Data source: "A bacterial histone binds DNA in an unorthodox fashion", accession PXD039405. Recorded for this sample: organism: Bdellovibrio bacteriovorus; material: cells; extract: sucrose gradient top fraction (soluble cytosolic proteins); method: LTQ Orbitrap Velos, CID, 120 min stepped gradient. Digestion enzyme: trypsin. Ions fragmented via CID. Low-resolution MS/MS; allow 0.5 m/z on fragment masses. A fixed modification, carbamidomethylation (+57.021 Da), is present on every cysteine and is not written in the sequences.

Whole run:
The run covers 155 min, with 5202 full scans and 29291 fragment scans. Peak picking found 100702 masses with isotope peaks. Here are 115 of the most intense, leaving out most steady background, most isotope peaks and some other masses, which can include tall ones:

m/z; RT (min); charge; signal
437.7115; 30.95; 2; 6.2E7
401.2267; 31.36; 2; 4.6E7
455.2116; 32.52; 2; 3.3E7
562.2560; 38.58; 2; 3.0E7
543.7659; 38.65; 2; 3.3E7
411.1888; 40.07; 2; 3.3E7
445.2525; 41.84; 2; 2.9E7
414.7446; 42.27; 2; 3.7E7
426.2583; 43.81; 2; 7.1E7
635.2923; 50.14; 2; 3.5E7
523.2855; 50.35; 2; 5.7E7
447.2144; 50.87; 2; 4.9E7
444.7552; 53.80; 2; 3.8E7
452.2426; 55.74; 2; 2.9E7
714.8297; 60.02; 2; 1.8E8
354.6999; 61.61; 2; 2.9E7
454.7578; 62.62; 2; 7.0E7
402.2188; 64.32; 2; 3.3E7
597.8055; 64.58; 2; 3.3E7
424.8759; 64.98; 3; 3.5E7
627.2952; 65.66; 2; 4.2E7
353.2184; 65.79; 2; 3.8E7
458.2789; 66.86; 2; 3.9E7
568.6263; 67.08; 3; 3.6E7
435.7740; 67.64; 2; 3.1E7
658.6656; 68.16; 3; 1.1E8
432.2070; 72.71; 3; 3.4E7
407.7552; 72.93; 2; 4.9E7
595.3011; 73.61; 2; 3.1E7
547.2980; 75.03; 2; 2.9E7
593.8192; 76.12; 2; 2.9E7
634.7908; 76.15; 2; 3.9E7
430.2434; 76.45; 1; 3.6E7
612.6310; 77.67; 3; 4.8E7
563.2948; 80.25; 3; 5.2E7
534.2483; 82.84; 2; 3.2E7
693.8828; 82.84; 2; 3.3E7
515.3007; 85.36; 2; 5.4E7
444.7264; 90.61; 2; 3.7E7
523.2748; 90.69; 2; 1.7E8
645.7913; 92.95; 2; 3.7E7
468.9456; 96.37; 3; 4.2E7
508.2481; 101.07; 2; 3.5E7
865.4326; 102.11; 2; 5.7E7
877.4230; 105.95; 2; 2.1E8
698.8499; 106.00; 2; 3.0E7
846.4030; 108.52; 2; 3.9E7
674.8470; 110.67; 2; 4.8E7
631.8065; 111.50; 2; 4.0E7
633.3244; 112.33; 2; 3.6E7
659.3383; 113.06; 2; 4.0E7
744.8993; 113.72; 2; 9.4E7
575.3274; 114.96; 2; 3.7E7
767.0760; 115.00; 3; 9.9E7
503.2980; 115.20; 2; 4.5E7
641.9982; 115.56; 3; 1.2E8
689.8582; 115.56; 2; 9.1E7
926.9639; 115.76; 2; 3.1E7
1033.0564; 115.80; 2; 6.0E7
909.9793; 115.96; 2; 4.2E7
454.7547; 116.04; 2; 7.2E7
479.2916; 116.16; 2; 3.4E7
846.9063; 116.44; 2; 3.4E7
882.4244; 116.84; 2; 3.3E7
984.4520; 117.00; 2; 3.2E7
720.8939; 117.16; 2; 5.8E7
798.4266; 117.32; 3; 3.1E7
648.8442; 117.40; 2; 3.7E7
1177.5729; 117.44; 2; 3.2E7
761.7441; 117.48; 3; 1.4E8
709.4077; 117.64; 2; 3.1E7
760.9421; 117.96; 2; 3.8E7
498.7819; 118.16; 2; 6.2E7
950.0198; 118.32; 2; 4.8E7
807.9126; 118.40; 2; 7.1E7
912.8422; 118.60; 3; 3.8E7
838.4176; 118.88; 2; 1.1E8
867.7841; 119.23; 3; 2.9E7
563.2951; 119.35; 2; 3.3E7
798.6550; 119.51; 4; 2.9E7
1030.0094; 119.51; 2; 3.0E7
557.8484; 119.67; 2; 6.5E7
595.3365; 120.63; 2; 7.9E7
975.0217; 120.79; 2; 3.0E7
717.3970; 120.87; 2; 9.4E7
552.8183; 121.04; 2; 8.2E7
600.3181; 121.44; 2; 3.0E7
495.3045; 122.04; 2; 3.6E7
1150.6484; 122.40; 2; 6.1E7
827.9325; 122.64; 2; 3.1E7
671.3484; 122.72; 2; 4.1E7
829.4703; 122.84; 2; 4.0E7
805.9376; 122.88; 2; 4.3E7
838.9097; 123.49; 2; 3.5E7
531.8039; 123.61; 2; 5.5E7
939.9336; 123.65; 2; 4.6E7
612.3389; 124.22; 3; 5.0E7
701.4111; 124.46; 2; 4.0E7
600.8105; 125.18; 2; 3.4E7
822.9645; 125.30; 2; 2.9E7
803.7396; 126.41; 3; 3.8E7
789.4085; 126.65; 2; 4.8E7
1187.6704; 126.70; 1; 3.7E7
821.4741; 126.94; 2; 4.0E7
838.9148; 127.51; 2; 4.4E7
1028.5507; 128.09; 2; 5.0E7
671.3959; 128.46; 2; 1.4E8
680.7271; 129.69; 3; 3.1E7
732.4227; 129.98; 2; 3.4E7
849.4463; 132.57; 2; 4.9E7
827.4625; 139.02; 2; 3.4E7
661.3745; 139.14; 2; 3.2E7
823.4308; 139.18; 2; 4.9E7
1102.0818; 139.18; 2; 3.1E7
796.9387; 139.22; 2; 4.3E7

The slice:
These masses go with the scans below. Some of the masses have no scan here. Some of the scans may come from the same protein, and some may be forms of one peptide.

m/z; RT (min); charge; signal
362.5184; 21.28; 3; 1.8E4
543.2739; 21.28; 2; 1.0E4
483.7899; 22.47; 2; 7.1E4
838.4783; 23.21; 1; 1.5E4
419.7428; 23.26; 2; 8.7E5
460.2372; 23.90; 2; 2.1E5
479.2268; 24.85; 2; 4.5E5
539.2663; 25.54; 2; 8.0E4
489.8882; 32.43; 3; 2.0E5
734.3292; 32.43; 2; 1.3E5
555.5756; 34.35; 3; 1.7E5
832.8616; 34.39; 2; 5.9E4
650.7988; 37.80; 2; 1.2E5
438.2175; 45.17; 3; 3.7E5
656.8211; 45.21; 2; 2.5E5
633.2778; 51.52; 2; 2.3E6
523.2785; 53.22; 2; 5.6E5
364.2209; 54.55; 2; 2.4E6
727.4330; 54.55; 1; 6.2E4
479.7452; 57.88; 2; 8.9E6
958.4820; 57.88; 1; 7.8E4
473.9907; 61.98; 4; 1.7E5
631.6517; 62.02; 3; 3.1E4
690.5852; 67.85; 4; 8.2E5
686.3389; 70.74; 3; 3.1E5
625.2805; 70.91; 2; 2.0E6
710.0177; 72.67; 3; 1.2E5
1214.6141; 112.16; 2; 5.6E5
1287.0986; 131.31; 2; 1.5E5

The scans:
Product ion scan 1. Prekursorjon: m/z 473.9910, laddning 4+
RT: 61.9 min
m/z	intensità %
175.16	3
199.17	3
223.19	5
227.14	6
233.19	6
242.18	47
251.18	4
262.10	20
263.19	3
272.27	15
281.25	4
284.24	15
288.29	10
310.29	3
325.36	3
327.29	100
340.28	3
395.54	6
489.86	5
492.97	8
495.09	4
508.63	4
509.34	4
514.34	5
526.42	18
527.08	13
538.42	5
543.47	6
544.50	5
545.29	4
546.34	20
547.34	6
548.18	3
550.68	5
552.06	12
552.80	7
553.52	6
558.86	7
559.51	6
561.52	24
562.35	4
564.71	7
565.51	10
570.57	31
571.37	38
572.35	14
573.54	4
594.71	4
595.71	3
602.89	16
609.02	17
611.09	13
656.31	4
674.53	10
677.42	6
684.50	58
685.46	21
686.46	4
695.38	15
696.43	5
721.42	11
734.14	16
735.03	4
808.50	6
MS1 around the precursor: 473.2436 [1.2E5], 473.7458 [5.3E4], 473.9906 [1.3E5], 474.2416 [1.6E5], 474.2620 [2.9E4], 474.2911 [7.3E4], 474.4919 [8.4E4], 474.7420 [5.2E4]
Likeliest peptide: SPNQVFVHGHLMVNGEK
Probability: 0.99
Peaks accounted for: 546.34 [y5], 677.42 [y6], 492.97 [y9^2], 561.52 [y10^2], 611.09 [y11^2], 684.50 [y12^2], 734.14 [y13^2], 570.57 [y15^3], 602.89 [y16^3], 609.02 [b11^2], 674.53 [b12^2], 656.31 [b6-17], 526.42 [b5 or y14-18^3], 547.34 [y5 M+1]

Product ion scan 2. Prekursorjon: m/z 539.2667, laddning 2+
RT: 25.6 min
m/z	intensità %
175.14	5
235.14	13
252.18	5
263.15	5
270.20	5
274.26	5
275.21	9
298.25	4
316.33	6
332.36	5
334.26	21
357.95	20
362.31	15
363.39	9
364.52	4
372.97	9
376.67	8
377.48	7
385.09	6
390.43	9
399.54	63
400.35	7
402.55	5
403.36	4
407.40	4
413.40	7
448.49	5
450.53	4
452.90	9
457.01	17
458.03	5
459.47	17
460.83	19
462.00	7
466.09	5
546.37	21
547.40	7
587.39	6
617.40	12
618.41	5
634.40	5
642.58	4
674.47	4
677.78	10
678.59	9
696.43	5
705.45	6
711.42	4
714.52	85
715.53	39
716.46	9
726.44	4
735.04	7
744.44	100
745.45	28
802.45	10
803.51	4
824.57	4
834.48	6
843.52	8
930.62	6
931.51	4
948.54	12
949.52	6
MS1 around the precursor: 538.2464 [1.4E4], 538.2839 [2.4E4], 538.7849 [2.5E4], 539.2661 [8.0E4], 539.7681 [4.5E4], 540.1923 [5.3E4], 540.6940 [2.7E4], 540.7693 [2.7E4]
Likeliest peptide: M(+15.99)SVPDAEGKK
Probability: 0.99
Peaks accounted for: 275.21 [y2], 332.36 [y3], 744.44 [y7], 372.97 [y7^2], 843.52 [y8], 930.62 [y9], 235.14 [b2], 334.26 [b3], 546.37 [b5], 617.40 [b6], 726.44 [y7-18], 316.33 [b3-18], 547.40 [b5 M+1], 618.41 [b6 M+1], 745.45 [y7 M+1]

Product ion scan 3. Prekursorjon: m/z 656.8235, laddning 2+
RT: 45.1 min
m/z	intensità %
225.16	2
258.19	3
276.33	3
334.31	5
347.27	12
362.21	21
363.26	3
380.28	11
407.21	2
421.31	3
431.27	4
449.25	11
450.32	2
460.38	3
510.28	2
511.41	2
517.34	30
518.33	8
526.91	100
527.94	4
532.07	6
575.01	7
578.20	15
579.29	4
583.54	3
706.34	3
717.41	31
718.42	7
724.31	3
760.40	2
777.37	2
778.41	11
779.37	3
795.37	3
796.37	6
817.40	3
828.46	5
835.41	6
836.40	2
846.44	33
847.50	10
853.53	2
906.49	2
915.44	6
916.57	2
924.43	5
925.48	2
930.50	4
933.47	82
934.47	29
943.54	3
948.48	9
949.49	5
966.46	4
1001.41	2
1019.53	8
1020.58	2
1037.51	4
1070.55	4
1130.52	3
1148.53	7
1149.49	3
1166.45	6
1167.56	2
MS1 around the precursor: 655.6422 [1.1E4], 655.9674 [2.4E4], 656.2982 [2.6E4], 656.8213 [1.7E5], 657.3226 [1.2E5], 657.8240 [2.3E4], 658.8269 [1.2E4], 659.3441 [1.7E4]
Likeliest peptide: ELHSEAEGLAEK
Probability: 0.99
Peaks accounted for: 347.27 [y3], 460.38 [y4], 517.34 [y5], 717.41 [y7], 846.44 [y8], 933.47 [y9], 1070.55 [y10], 380.28 [b3], 796.37 [b7], 853.53 [b8], 966.46 [b9], 1037.51 [b10], 258.19 [y2-18], 828.46 [y8-18], 915.44 [y9-18], 526.91 [y10-18^2], 225.16 [b2-18], 362.21 [b3-18], 449.25 [b4-18], 578.20 [b5-18], 778.41 [b7-18], 835.41 [b8-18], 948.48 [b9-18], 1019.53 [b10-18], 1148.53 [b11-18], 363.26 [b3-18 M+1], 450.32 [b4-18 M+1], 518.33 [y5 M+1], 718.42 [y7 M+1], 779.37 [b7-18 M+1], 836.40 [b8-18 M+1], 847.50 [y8 M+1], 916.57 [y9-18 M+1], 934.47 [y9 M+1], 949.49 [b9-18 M+1], 1020.58 [b10-18 M+1], 1149.49 [b11-18 M+1]

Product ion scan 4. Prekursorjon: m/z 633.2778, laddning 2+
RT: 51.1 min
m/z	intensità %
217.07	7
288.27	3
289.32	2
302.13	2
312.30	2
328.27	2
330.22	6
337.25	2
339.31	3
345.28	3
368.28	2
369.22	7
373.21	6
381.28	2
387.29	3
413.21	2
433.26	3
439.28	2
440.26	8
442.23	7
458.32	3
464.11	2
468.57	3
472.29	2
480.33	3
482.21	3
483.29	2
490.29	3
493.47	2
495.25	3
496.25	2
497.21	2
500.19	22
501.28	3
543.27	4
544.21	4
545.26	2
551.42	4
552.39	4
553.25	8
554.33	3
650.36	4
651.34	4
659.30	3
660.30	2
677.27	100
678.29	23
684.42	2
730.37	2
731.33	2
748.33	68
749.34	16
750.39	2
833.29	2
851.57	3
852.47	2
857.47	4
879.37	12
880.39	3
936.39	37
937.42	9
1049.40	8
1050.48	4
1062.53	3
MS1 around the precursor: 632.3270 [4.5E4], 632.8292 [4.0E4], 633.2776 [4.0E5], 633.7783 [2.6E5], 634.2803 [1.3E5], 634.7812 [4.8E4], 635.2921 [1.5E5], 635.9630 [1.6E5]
Likeliest peptide: SELGMAPM(+15.99)NDGK
Probability: 0.99
Peaks accounted for: 433.26 [y4], 677.27 [y6], 748.33 [y7], 879.37 [y8], 440.26 [y8^2], 936.39 [y9], 1049.40 [y10], 217.07 [b2], 330.22 [b3], 387.29 [b4], 833.29 [b8], 1062.53 [b10], 659.30 [y6-18], 730.37 [y7-18], 731.33 [y7-17], 369.22 [b4-18], 500.19 [b5-18], 490.29 [a5], 501.28 [b5-18 M+1], 678.29 [y6 M+1], 749.34 [y7 M+1], 880.39 [y8 M+1], 937.42 [y9 M+1], 1050.48 [y10 M+1]

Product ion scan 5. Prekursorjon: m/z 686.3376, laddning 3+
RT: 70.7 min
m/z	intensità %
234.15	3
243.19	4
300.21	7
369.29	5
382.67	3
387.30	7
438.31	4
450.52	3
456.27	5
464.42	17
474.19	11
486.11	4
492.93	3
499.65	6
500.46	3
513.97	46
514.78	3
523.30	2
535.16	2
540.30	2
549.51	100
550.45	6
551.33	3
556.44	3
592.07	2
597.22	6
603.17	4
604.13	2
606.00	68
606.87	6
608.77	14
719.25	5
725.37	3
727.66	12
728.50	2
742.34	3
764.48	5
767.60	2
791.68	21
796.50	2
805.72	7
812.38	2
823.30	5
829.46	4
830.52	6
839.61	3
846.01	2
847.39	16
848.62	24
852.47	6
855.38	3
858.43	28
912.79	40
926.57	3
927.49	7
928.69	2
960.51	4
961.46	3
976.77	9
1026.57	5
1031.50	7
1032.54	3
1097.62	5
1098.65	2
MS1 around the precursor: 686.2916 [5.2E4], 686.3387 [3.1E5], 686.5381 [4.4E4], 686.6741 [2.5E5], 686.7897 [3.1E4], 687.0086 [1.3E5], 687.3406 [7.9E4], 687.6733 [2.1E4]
Likeliest peptide: IHREEVYVAIQDQNQQS
Probability: 0.99
Peaks accounted for: 234.15 [y2], 719.25 [y6], 847.39 [y7], 960.51 [y8], 1031.50 [y9], 764.48 [b6], 927.49 [b7], 464.42 [b7^2], 1026.57 [b8], 513.97 [b8^2], 1097.62 [b9], 549.51 [b9^2], 606.00 [b10^2], 727.66 [b12^2], 791.68 [b13^2], 848.62 [b14^2], 912.79 [b15^2], 608.77 [b15^3], 976.77 [b16^2], 961.46 [y8 M+1], 1032.54 [y9 M+1], 1098.65 [b9 M+1]

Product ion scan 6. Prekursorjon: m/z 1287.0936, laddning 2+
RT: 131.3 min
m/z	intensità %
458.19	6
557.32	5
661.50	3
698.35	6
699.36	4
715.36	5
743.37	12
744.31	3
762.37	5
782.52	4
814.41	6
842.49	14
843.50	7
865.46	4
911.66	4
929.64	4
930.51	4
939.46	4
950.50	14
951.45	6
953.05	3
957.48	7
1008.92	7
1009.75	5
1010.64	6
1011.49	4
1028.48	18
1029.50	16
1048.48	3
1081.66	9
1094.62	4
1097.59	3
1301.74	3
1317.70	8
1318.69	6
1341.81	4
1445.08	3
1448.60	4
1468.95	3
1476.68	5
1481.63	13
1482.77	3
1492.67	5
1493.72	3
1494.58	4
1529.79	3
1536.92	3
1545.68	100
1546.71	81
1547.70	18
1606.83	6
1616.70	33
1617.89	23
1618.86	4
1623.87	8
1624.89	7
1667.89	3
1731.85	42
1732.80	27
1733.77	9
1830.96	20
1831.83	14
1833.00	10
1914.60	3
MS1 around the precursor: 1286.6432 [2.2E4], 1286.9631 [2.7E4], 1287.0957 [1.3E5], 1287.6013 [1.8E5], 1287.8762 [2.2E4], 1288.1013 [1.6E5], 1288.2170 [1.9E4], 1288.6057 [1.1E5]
Likeliest peptide: FFYVWVDAPM(+15.99)GYMSTTEQWAK
Probability: 0.50
Not ruled out: FFYVWVDAPMGYM(+15.99)STTEQWAK 0.40
The doubt is over which residue is modified.
Peaks accounted for, taking the likeliest candidate: 661.50 [y5], 762.37 [y6], 950.50 [y8], 1081.66 [y9], 1448.60 [y12], 1545.68 [y13], 1616.70 [y14], 1731.85 [y15], 1830.96 [y16], 1008.92 [y17^2], 458.19 [b3], 557.32 [b4], 743.37 [b5], 842.49 [b6], 957.48 [b7], 1028.48 [b8], 1492.67 [b12], 1623.87 [b13], 939.46 [b7-18], 1010.64 [b8-18], 715.36 [a5], 814.41 [a6], 929.64 [a7], 1097.59 [a9], 843.50 [b6 M+1], 951.45 [y8 M+1], 1493.72 [b12 M+1], 1546.71 [y13 M+1], 1617.89 [y14 M+1], 1624.89 [b13 M+1], 1732.80 [y15 M+1], 1831.83 [y16 M+1]

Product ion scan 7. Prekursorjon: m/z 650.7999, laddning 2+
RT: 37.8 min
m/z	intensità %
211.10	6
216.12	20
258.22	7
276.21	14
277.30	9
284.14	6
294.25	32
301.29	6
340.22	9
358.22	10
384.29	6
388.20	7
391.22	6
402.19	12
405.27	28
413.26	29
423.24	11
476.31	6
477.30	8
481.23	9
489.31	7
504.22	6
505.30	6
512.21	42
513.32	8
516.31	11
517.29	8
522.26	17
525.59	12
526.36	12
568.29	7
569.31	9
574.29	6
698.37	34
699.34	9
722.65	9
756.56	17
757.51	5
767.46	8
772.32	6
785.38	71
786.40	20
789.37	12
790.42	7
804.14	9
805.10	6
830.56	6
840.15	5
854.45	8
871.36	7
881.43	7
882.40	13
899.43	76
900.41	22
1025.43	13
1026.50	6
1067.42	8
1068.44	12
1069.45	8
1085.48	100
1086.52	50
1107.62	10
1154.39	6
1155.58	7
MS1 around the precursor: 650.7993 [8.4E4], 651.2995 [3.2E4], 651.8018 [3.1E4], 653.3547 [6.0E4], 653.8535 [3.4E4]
Likeliest peptide: SQWNSADVHEK
Probability: 0.99
Peaks accounted for: 276.21 [y2], 413.26 [y3], 512.21 [y4], 698.37 [y6], 785.38 [y7], 899.43 [y8], 1085.48 [y9], 216.12 [b2], 402.19 [b3], 516.31 [b4], 789.37 [b7], 1025.43 [b9], 1154.39 [b10], 258.22 [y2-18], 767.46 [y7-18], 881.43 [y8-18], 882.40 [y8-17], 1067.42 [y9-18], 1068.44 [y9-17], 772.32 [b7-17], 871.36 [b8-17], 513.32 [y4 M+1], 699.34 [y6 M+1], 786.40 [y7 M+1], 790.42 [b7 M+1], 900.41 [y8 M+1], 1026.50 [b9 M+1], 1069.45 [y9-17 M+1], 1086.52 [y9 M+1]

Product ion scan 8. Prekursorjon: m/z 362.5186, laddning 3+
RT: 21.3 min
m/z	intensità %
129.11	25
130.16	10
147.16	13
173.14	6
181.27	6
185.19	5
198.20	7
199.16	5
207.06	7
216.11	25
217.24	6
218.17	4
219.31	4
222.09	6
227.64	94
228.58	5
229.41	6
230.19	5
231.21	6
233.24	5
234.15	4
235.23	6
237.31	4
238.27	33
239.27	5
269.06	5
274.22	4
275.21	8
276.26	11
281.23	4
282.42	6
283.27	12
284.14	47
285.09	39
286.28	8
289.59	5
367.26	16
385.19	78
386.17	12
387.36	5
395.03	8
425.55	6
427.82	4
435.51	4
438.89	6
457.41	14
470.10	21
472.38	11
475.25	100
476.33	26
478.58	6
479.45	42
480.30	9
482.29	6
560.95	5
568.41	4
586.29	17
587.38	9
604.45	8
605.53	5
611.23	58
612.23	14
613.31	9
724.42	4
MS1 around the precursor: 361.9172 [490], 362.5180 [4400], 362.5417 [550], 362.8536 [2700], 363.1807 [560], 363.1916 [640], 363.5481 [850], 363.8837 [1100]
Likeliest peptide: HCSPEISKK
Probability: 0.99
Peaks accounted for: 147.16 [y1], 275.21 [y2], 238.27 [y4^2], 604.45 [y5], 385.19 [b3], 482.29 [b4], 611.23 [b5], 724.42 [b6], 470.10 [b8^2], 129.11 [y1-18], 367.26 [b3-18], 386.17 [b3 M+1], 612.23 [b5 M+1]

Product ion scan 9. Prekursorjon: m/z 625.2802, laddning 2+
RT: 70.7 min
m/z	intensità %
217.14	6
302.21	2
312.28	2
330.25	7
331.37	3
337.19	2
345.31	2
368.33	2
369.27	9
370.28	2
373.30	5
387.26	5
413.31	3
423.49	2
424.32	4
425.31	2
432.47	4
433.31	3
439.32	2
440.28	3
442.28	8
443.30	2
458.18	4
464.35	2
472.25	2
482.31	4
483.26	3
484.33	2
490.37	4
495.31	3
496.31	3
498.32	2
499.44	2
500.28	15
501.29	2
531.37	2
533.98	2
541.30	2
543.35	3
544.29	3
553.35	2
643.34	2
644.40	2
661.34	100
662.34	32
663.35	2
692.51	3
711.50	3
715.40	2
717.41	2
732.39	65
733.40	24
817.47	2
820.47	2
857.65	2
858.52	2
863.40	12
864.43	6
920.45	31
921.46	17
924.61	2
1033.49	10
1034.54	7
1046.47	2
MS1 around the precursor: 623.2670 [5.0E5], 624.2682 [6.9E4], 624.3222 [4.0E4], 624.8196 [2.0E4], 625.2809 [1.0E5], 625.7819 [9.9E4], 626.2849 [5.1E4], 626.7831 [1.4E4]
Relative to scan 4, the neutral mass is about 16.00 Da lighter. The peaks in common include that scan's b2, b3 and b4. Moved by the same mass: scan 4's b8 to 817.47, b10 to 1046.47, y6 to 661.34, y7 to 732.39, y8 to 863.40.
Likeliest peptide: SELGMAPMNDGK
Probability: 0.99
Peaks accounted for: 661.34 [y6], 732.39 [y7], 863.40 [y8], 920.45 [y9], 1033.49 [y10], 217.14 [b2], 330.25 [b3], 387.26 [b4], 817.47 [b8], 1046.47 [b10], 643.34 [y6-18], 369.27 [b4-18], 500.28 [b5-18], 490.37 [a5], 370.28 [b4-18 M+1], 662.34 [y6 M+1], 733.40 [y7 M+1], 864.43 [y8 M+1], 921.46 [y9 M+1], 1034.54 [y10 M+1]

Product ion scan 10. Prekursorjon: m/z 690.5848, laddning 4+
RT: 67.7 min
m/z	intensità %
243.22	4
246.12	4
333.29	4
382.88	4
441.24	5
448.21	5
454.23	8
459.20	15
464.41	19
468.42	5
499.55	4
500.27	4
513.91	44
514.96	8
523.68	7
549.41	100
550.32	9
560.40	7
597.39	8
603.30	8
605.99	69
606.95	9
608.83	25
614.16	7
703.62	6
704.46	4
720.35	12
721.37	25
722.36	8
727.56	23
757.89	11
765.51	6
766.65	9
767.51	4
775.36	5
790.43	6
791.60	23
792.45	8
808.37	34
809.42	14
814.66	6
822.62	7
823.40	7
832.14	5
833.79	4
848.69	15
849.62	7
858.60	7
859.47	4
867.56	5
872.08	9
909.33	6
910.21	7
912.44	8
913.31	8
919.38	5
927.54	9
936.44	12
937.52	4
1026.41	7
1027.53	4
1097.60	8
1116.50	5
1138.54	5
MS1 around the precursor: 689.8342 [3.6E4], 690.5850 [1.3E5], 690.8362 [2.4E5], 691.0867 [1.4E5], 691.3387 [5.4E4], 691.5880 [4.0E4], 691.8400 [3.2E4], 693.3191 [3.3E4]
Compared with scan 5, this peptide measures about 702.32 Da heavier. Recurring here: that scan's b8^2, b9, b10^2, b12^2, b13^2, b14^2, b15^2 and b15^3. Shifted by that mass: scan 5's y2 to 936.44 (y9 here).
Likeliest peptide: IHREEVYVAIQDQNQQSATTDADK
Probability: 0.99
Peaks accounted for: 448.21 [y4], 721.37 [y7], 808.37 [y8], 936.44 [y9], 775.36 [y14^2], 832.14 [y15^2], 867.56 [y16^2], 927.54 [b7], 464.41 [b7^2], 513.91 [b8^2], 1097.60 [b9], 605.99 [b10^2], 727.56 [b12^2], 791.60 [b13^2], 848.69 [b14^2], 912.44 [b15^2], 608.83 [b15^3], 872.08 [b23^3], 790.43 [y8-18], 919.38 [y9-17], 549.41 [y5 or b9^2], 722.36 [y7 M+1], 809.42 [y8 M+1], 937.52 [y9 M+1]

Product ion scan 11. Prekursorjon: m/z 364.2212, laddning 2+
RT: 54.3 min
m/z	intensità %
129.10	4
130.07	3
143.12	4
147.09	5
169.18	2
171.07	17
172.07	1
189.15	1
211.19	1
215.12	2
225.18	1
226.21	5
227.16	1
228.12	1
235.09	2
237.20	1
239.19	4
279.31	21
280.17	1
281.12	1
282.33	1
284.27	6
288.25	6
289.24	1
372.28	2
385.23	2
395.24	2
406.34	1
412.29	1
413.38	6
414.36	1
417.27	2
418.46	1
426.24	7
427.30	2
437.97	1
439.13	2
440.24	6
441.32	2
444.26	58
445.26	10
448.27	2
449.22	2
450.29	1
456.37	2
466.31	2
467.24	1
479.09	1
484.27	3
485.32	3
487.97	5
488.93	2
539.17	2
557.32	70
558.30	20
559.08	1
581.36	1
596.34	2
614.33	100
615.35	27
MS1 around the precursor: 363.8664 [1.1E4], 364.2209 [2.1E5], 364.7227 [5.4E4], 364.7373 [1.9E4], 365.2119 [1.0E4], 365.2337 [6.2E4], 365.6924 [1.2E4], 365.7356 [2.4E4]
Likeliest peptide: LGIEAPK
Probability: 0.99
Peaks accounted for: 147.09 [y1], 444.26 [y4], 557.32 [y5], 279.31 [y5^2], 614.33 [y6], 171.07 [b2], 284.27 [b3], 413.38 [b4], 484.27 [b5], 129.10 [y1-18], 226.21 [y2-18], 426.24 [y4-18], 466.31 [b5-18], 143.12 [a2], 414.36 [b4 M+1], 427.30 [y4-18 M+1], 445.26 [y4 M+1], 558.30 [y5 M+1], 615.35 [y6 M+1]

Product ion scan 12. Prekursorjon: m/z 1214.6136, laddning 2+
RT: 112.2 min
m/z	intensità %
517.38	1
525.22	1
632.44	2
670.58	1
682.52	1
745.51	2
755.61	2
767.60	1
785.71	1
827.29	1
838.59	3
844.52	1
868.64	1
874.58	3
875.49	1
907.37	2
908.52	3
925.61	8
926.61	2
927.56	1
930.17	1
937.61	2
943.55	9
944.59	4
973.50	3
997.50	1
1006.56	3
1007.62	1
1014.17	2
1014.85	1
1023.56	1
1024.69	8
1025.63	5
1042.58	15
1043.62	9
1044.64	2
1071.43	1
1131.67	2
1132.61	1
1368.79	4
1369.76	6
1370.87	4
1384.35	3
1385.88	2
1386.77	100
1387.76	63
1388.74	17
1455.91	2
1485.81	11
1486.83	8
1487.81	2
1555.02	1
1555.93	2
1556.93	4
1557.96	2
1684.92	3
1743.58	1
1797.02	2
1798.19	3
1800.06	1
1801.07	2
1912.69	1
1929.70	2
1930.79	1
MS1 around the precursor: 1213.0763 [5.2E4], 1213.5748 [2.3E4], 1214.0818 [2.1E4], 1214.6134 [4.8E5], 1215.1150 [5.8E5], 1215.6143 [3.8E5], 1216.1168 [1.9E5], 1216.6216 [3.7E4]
Likeliest peptide: SSLLVEDQAVPTGSAVEIDNQQK
Probability: 0.99
Peaks accounted for: 517.38 [y4], 632.44 [y5], 874.58 [y7], 973.50 [y8], 1044.64 [y9], 1131.67 [y10], 1386.77 [y13], 1485.81 [y14], 1556.93 [y15], 1684.92 [y16], 943.55 [b9], 1042.58 [b10], 1797.02 [b18], 1368.79 [y13-18], 1369.76 [y13-17], 925.61 [b9-18], 1024.69 [b10-18], 875.49 [y7 M+1], 944.59 [b9 M+1], 1043.62 [b10 M+1], 1132.61 [y10 M+1], 1370.87 [y13-17 M+1], 1387.76 [y13 M+1], 1486.83 [y14 M+1], 1557.96 [y15 M+1]

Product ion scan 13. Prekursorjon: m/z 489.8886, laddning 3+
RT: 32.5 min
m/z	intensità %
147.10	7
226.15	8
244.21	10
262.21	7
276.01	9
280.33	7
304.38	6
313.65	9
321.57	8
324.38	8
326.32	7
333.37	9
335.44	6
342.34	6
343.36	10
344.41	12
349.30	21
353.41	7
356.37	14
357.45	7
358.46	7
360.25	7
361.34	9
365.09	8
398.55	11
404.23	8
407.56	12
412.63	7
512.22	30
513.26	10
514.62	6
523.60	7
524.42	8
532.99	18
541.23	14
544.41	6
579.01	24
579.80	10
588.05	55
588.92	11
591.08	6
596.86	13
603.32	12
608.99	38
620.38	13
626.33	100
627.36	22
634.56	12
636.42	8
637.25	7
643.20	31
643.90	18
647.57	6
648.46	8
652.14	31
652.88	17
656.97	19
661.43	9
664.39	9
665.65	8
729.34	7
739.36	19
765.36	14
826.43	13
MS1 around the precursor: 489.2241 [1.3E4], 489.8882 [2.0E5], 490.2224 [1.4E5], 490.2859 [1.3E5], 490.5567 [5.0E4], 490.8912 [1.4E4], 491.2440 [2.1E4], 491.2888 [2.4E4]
Likeliest peptide: M(+15.99)QQHTSINYSDK
Probability: 0.99
Peaks accounted for: 147.10 [y1], 262.21 [y2], 349.30 [y3], 512.22 [y4], 626.33 [y5], 313.65 [y5^2], 739.36 [y6], 826.43 [y7], 532.99 [y9^2], 596.86 [y10^2], 398.55 [y10^3], 404.23 [b3], 541.23 [b4], 729.34 [b6], 365.09 [b6^2], 361.34 [y6-18^2], 356.37 [b6-18^2], 627.36 [y5 M+1]

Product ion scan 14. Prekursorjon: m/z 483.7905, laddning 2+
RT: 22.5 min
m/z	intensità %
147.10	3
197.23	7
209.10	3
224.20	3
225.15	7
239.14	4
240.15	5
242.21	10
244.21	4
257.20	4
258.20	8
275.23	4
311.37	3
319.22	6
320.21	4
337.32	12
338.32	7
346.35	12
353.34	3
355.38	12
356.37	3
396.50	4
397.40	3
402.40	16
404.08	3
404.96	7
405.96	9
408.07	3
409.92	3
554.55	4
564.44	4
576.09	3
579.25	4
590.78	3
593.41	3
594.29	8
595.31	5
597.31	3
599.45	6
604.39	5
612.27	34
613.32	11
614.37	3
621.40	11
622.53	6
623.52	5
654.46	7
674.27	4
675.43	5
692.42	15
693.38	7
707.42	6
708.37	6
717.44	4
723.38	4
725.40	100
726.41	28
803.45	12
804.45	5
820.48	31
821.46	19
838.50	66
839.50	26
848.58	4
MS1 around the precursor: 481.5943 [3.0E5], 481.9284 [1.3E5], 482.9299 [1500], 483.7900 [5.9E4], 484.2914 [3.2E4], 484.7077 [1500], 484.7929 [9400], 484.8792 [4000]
Likeliest peptide: KLIEHAQK
Probability: 0.99
Peaks accounted for: 147.10 [y1], 275.23 [y2], 346.35 [y3], 612.27 [y5], 725.40 [y6], 838.50 [y7], 242.21 [b2], 355.38 [b3], 621.40 [b5], 692.42 [b6], 820.48 [b7], 257.20 [y2-18], 258.20 [y2-17], 594.29 [y5-18], 707.42 [y6-18], 224.20 [b2-18], 225.15 [b2-17], 337.32 [b3-18], 604.39 [b5-17], 675.43 [b6-17], 803.45 [b7-17], 593.41 [a5], 356.37 [b3 M+1], 613.32 [y5 M+1], 622.53 [b5 M+1], 693.38 [b6 M+1], 726.41 [y6 M+1], 804.45 [b7-17 M+1], 839.50 [y7 M+1]

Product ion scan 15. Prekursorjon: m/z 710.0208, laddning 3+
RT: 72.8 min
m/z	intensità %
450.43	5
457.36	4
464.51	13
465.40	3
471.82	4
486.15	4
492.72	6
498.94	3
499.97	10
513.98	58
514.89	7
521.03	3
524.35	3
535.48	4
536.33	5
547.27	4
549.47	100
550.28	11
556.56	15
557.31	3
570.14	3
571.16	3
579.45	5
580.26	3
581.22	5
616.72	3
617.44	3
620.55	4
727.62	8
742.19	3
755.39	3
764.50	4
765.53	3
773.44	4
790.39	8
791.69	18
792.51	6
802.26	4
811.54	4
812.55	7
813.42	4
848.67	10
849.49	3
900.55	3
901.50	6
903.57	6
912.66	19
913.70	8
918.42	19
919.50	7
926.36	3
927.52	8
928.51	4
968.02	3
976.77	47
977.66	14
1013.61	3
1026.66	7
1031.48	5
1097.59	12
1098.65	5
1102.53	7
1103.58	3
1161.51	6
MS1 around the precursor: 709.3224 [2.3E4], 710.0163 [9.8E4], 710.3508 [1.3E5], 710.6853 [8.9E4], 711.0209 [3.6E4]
Relative to scan 5, the neutral mass is about 71.05 Da heavier. The peaks in common include that scan's b8^2, b9, b9^2, b12^2, b13^2, b14^2, b15^2 and b16^2. Moved by the same mass: that scan's y6 to 790.39 (y7 here), y7 to 918.42 (y8 here), y8 to 1031.48 (y9 here), y9 to 1102.53 (y10 here).
Likeliest peptide: IHREEVYVAIQDQNQQSA
Probability: 0.99
Peaks accounted for: 547.27 [y5], 790.39 [y7], 918.42 [y8], 1031.48 [y9], 1102.53 [y10], 536.33 [b4], 764.50 [b6], 927.52 [b7], 464.51 [b7^2], 1026.66 [b8], 513.98 [b8^2], 1097.59 [b9], 549.47 [b9^2], 727.62 [b12^2], 791.69 [b13^2], 848.67 [b14^2], 912.66 [b15^2], 976.77 [b16^2], 919.50 [y8 M+1], 928.51 [b7 M+1], 1098.65 [b9 M+1], 1103.58 [y10 M+1]

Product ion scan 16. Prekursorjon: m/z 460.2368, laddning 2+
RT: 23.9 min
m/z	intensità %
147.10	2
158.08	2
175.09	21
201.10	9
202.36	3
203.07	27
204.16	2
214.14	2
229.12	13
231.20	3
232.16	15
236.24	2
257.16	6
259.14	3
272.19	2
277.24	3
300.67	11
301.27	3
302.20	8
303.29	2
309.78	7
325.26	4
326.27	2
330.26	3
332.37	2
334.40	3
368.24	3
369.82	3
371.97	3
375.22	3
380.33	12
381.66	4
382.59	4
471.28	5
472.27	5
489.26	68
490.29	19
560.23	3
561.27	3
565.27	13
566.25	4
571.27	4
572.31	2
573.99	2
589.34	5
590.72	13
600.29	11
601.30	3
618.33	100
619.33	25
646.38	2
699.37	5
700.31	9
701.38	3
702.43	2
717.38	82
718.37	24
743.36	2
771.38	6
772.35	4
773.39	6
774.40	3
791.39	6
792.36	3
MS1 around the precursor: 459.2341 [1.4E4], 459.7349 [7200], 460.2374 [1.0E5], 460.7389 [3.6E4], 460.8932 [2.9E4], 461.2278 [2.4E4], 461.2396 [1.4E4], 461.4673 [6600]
Likeliest peptide: AMVEEGRK
Probability: 0.99
Peaks accounted for: 147.10 [y1], 489.26 [y4], 618.33 [y5], 717.38 [y6], 203.07 [b2], 302.20 [b3], 560.23 [b5], 773.39 [b7], 471.28 [y4-18], 600.29 [y5-18], 300.67 [y5-18^2], 699.37 [y6-18], 700.31 [y6-17], 175.09 [a2], 490.29 [y4 M+1], 619.33 [y5 M+1], 701.38 [y6-17 M+1], 718.37 [y6 M+1], 774.40 [b7 M+1]

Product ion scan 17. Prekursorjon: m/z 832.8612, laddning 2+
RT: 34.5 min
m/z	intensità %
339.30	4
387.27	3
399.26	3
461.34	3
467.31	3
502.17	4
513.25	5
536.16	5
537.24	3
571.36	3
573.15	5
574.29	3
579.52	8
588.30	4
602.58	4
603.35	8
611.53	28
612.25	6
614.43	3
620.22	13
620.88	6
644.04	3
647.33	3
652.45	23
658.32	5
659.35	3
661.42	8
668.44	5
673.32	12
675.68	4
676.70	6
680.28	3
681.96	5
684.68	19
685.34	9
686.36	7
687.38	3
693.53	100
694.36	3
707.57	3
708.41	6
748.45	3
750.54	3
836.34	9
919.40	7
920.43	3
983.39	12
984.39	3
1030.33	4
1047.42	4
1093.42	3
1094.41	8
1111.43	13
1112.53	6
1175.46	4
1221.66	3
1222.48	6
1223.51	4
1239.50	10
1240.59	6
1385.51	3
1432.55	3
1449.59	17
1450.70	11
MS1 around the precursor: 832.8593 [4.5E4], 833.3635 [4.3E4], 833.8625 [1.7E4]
Likeliest peptide: SQPIQQM(+15.99)YCNHDK
Probability: 0.99
Peaks accounted for: 399.26 [y3], 513.25 [y4], 673.32 [y5], 836.34 [y6], 983.39 [y7], 1111.43 [y8], 1239.50 [y9], 620.22 [y9^2], 1449.59 [y11], 1093.42 [y8-18], 1094.41 [y8-17], 1222.48 [y9-17], 611.53 [y9-18^2], 1432.55 [y11-17], 1385.51 [b11-18], 693.53 [b11-18^2], 984.39 [y7 M+1], 1112.53 [y8 M+1], 1223.51 [y9-17 M+1], 1240.59 [y9 M+1], 1450.70 [y11 M+1]

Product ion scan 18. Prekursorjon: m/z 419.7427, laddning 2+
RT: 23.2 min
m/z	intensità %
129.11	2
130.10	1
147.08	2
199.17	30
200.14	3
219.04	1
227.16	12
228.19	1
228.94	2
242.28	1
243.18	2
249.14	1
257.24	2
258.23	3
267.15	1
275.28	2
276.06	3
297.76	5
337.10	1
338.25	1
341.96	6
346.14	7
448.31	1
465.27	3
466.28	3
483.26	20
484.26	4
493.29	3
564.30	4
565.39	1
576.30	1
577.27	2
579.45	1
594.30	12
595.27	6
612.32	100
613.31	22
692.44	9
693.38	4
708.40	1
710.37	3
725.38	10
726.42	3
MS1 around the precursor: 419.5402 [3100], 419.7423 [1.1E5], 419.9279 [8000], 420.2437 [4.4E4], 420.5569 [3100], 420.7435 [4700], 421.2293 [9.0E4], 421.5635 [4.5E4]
Against scan 14, the neutral mass is about 128.10 Da lighter. Shared peaks include scan 14's y1, y2, y3, y5 and y6. Shifted by that mass: that scan's b3 to 227.16 (b2 here), b5 to 493.29 (b4 here), b6 to 564.30 (b5 here), b7 to 692.44 (b6 here).
Likeliest peptide: LIEHAQK
Probability: 0.99
Peaks accounted for: 147.08 [y1], 275.28 [y2], 346.14 [y3], 483.26 [y4], 612.32 [y5], 725.38 [y6], 227.16 [b2], 493.29 [b4], 564.30 [b5], 692.44 [b6], 258.23 [y2-17], 594.30 [y5-18], 199.17 [a2], 484.26 [y4 M+1], 565.39 [b5 M+1], 613.31 [y5 M+1], 693.38 [b6 M+1], 726.42 [y6 M+1]

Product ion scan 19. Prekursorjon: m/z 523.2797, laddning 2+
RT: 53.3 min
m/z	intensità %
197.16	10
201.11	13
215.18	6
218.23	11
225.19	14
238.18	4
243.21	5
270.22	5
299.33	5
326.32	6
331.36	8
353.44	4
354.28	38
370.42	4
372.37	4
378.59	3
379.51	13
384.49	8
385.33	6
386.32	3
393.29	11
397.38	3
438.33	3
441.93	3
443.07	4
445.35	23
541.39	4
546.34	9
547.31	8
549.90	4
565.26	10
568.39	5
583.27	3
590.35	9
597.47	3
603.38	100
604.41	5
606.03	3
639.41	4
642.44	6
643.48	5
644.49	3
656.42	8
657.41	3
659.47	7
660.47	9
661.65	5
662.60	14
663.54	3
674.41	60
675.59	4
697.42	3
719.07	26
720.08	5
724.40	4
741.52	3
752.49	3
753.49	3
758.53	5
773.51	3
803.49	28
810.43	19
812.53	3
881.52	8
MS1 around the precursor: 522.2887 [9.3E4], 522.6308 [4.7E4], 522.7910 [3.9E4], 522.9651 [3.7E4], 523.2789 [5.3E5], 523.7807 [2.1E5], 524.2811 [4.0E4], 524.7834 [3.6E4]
Likeliest peptide: ELEASANIAK
Probability: 0.99
Peaks accounted for: 218.23 [y2], 331.36 [y3], 445.35 [y4], 603.38 [y6], 674.41 [y7], 803.49 [y8], 243.21 [b2], 372.37 [b3], 201.11 [y2-17], 656.42 [y7-18], 393.29 [y8-18^2], 225.19 [b2-18], 354.28 [b3-18], 583.27 [b6-18], 697.42 [b7-18], 810.43 [b8-18], 881.52 [b9-18], 215.18 [a2], 604.41 [y6 M+1], 675.59 [y7 M+1]

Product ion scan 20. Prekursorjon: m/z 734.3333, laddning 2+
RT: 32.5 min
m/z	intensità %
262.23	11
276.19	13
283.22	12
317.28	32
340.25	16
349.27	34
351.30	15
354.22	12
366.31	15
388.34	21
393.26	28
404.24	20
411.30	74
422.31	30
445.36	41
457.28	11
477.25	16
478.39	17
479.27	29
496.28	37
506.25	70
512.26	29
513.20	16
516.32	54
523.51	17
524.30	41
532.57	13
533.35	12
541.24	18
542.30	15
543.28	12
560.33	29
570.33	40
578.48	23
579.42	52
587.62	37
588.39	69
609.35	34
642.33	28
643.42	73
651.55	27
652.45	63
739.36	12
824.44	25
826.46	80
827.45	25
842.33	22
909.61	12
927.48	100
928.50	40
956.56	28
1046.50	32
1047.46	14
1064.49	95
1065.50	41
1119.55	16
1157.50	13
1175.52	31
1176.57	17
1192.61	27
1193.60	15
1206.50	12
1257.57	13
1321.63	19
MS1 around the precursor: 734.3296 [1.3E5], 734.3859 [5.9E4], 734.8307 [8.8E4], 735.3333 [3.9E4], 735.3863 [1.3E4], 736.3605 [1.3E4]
Same neutral mass as scan 13, in a different charge state and at about the same time. Recurring here: that scan's b3, b4, y2, y3, y4, y6 and y7.
Likeliest peptide: M(+15.99)QQHTSINYSDK
Probability: 0.99
Peaks accounted for: 262.23 [y2], 349.27 [y3], 512.26 [y4], 739.36 [y6], 826.46 [y7], 927.48 [y8], 1064.49 [y9], 1192.61 [y10], 276.19 [b2], 404.24 [b3], 541.24 [b4], 642.33 [b5], 842.33 [b7], 956.56 [b8], 1119.55 [b9], 560.33 [b9^2], 1206.50 [b10], 1321.63 [b11], 824.44 [b7-18], 827.45 [y7 M+1], 928.50 [y8 M+1], 1065.50 [y9 M+1], 1193.60 [y10 M+1]

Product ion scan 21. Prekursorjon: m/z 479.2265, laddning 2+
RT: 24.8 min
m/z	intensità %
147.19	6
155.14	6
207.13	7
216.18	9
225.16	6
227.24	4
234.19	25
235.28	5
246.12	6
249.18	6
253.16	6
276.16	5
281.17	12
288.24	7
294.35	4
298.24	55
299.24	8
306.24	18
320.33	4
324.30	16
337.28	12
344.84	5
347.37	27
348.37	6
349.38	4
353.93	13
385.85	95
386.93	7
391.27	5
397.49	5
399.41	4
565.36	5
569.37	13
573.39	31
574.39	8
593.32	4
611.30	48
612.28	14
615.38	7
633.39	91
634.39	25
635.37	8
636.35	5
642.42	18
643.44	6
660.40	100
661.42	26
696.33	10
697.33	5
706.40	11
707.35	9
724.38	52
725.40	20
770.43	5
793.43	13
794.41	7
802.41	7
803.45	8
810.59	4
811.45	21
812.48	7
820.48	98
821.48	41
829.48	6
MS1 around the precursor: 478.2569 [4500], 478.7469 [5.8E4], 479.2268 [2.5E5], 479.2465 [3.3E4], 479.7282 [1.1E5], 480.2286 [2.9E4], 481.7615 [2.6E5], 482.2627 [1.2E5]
Relative to scan 8, the neutral mass is about 128.10 Da lighter. The peaks in common include that scan's b5, b6 and y1.
Likeliest peptide: HCSPEISK
Probability: 0.99
Peaks accounted for: 147.19 [y1], 234.19 [y2], 347.37 [y3], 573.39 [y5], 660.40 [y6], 820.48 [y7], 298.24 [b2], 611.30 [b5], 306.24 [b5^2], 724.38 [b6], 811.45 [b7], 216.18 [y2-18], 642.42 [y6-18], 802.41 [y7-18], 803.45 [y7-17], 281.17 [b2-17], 593.32 [b5-18], 706.40 [b6-18], 793.43 [b7-18], 574.39 [y5 M+1], 612.28 [b5 M+1], 661.42 [y6 M+1], 725.40 [b6 M+1], 794.41 [b7-18 M+1], 812.48 [b7 M+1], 821.48 [y7 M+1]

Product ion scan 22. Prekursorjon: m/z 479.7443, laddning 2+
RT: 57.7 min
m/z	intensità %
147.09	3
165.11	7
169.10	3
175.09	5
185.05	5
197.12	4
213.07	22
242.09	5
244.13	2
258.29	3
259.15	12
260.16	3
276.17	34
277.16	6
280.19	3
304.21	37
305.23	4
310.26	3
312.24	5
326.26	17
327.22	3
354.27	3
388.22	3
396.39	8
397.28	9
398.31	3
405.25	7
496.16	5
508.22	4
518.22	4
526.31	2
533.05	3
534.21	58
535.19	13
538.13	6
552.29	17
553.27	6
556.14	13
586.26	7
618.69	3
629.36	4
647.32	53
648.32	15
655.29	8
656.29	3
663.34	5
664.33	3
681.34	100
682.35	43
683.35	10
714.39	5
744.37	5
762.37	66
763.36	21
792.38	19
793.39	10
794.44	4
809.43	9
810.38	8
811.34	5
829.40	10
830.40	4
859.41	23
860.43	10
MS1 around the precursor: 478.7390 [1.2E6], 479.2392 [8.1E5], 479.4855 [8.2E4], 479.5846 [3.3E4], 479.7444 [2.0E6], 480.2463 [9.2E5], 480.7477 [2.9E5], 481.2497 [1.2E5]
Likeliest peptide: VPDLTEER
Probability: 0.99
Peaks accounted for: 175.09 [y1], 304.21 [y2], 534.21 [y4], 647.32 [y5], 762.37 [y6], 859.41 [y7], 197.12 [b2], 312.24 [b3], 526.31 [b5], 655.29 [b6], 629.36 [y5-18], 744.37 [y6-18], 508.22 [b5-18], 169.10 [a2], 397.28 [a4], 535.19 [y4 M+1], 648.32 [y5 M+1], 656.29 [b6 M+1], 763.36 [y6 M+1], 860.43 [y7 M+1]

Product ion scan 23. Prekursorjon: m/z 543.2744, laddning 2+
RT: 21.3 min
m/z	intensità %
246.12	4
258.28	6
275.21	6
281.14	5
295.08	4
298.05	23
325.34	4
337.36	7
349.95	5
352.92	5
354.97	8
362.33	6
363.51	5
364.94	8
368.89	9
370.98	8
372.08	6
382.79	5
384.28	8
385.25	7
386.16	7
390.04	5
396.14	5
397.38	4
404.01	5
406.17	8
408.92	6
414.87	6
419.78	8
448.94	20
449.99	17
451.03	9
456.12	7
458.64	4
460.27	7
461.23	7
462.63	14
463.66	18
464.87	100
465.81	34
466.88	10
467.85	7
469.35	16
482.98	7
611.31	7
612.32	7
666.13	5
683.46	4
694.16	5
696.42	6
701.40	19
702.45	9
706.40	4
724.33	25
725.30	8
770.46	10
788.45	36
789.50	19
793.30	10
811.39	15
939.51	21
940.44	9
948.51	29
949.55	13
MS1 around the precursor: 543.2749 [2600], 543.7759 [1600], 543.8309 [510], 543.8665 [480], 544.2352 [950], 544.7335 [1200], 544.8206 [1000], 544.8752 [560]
Same neutral mass as scan 8, in a different charge state and at about the same time. Shared peaks include that scan's b5, b6 and y2.
Likeliest peptide: HCSPEISKK
Probability: 0.99
Peaks accounted for: 275.21 [y2], 362.33 [y3], 701.40 [y6], 788.45 [y7], 948.51 [y8], 298.05 [b2], 611.31 [b5], 724.33 [b6], 811.39 [b7], 939.51 [b8], 258.28 [y2-17], 683.46 [y6-18], 770.46 [y7-18], 706.40 [b6-18], 793.30 [b7-18], 702.45 [y6 M+1], 725.30 [b6 M+1], 789.50 [y7 M+1], 940.44 [b8 M+1], 949.55 [y8 M+1]

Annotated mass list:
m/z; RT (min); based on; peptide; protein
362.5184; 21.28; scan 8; HCSPEISKK; metG
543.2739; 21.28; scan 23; HCSPEISKK; metG
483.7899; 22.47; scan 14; KLIEHAQK; metG
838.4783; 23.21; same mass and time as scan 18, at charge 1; LIEHAQK; metG
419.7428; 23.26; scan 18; LIEHAQK; metG
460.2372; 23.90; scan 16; AMVEEGRK; metG
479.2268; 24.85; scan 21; HCSPEISK; metG
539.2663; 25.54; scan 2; M(+15.99)SVPDAEGKK; metG
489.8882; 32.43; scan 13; M(+15.99)QQHTSINYSDK; GAF domain-containing protein (Q6MHM4)
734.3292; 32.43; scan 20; M(+15.99)QQHTSINYSDK; GAF domain-containing protein (Q6MHM4)
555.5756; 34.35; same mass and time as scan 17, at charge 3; SQPIQQM(+15.99)YCNHDK; metG
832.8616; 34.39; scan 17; SQPIQQM(+15.99)YCNHDK; metG
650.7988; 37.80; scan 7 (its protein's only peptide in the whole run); SQWNSADVHEK; Putative glycosyl transferase (Q6MM99) (rests on one peptide)
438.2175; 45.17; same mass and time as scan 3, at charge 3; ELHSEAEGLAEK; GAF domain-containing protein (Q6MHM4)
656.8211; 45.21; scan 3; ELHSEAEGLAEK; GAF domain-containing protein (Q6MHM4)
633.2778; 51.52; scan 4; SELGMAPM(+15.99)NDGK; frr
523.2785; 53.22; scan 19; ELEASANIAK; queC
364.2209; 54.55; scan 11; LGIEAPK; csrA
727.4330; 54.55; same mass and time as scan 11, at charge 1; LGIEAPK; csrA
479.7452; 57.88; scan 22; VPDLTEER; frr
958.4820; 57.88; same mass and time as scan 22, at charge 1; VPDLTEER; frr
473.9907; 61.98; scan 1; SPNQVFVHGHLMVNGEK; metG
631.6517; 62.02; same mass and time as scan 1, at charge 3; SPNQVFVHGHLMVNGEK; metG
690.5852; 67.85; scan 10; IHREEVYVAIQDQNQQSATTDADK; csrA
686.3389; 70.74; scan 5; IHREEVYVAIQDQNQQS; csrA
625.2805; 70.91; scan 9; SELGMAPMNDGK; frr
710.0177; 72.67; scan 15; IHREEVYVAIQDQNQQSA; csrA
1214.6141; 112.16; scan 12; SSLLVEDQAVPTGSAVEIDNQQK; queC
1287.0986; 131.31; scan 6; FFYVWVDAPM(+15.99)GYMSTTEQWAK (site uncertain); metG

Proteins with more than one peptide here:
- Scans 1, 2, 6, 8, 14, 16, 17, 18, 21 and 23: 9 peptides of Methionine--tRNA ligase (metG, Q6MMA3). These scans cover residues 121-133, 208-216, 249-269, 313-329, 405-421 and 538-545 of its 687 residues.
- Scans 3, 13 and 20: 2 peptides of GAF domain-containing protein (Bd3517, Q6MHM4). These scans cover residues 1-12 and 18-29 of its 165 residues.
- Scans 4, 9 and 22: 2 peptides of Ribosome-recycling factor (frr, P61302). These scans cover residues 86-97 and 103-110 of its 186 residues.
- Scans 5, 10, 11 and 15: 4 peptides of Translational regulator CsrA (csrA, A0A1Z3NBQ1). These scans cover residues 32-38 and 42-65 of its 75 residues.
- Scans 12 and 19: 2 peptides of 7-cyano-7-deazaguanine synthase (queC, Q6MKZ5). These scans cover residues 47-56 and 76-98 of its 231 residues.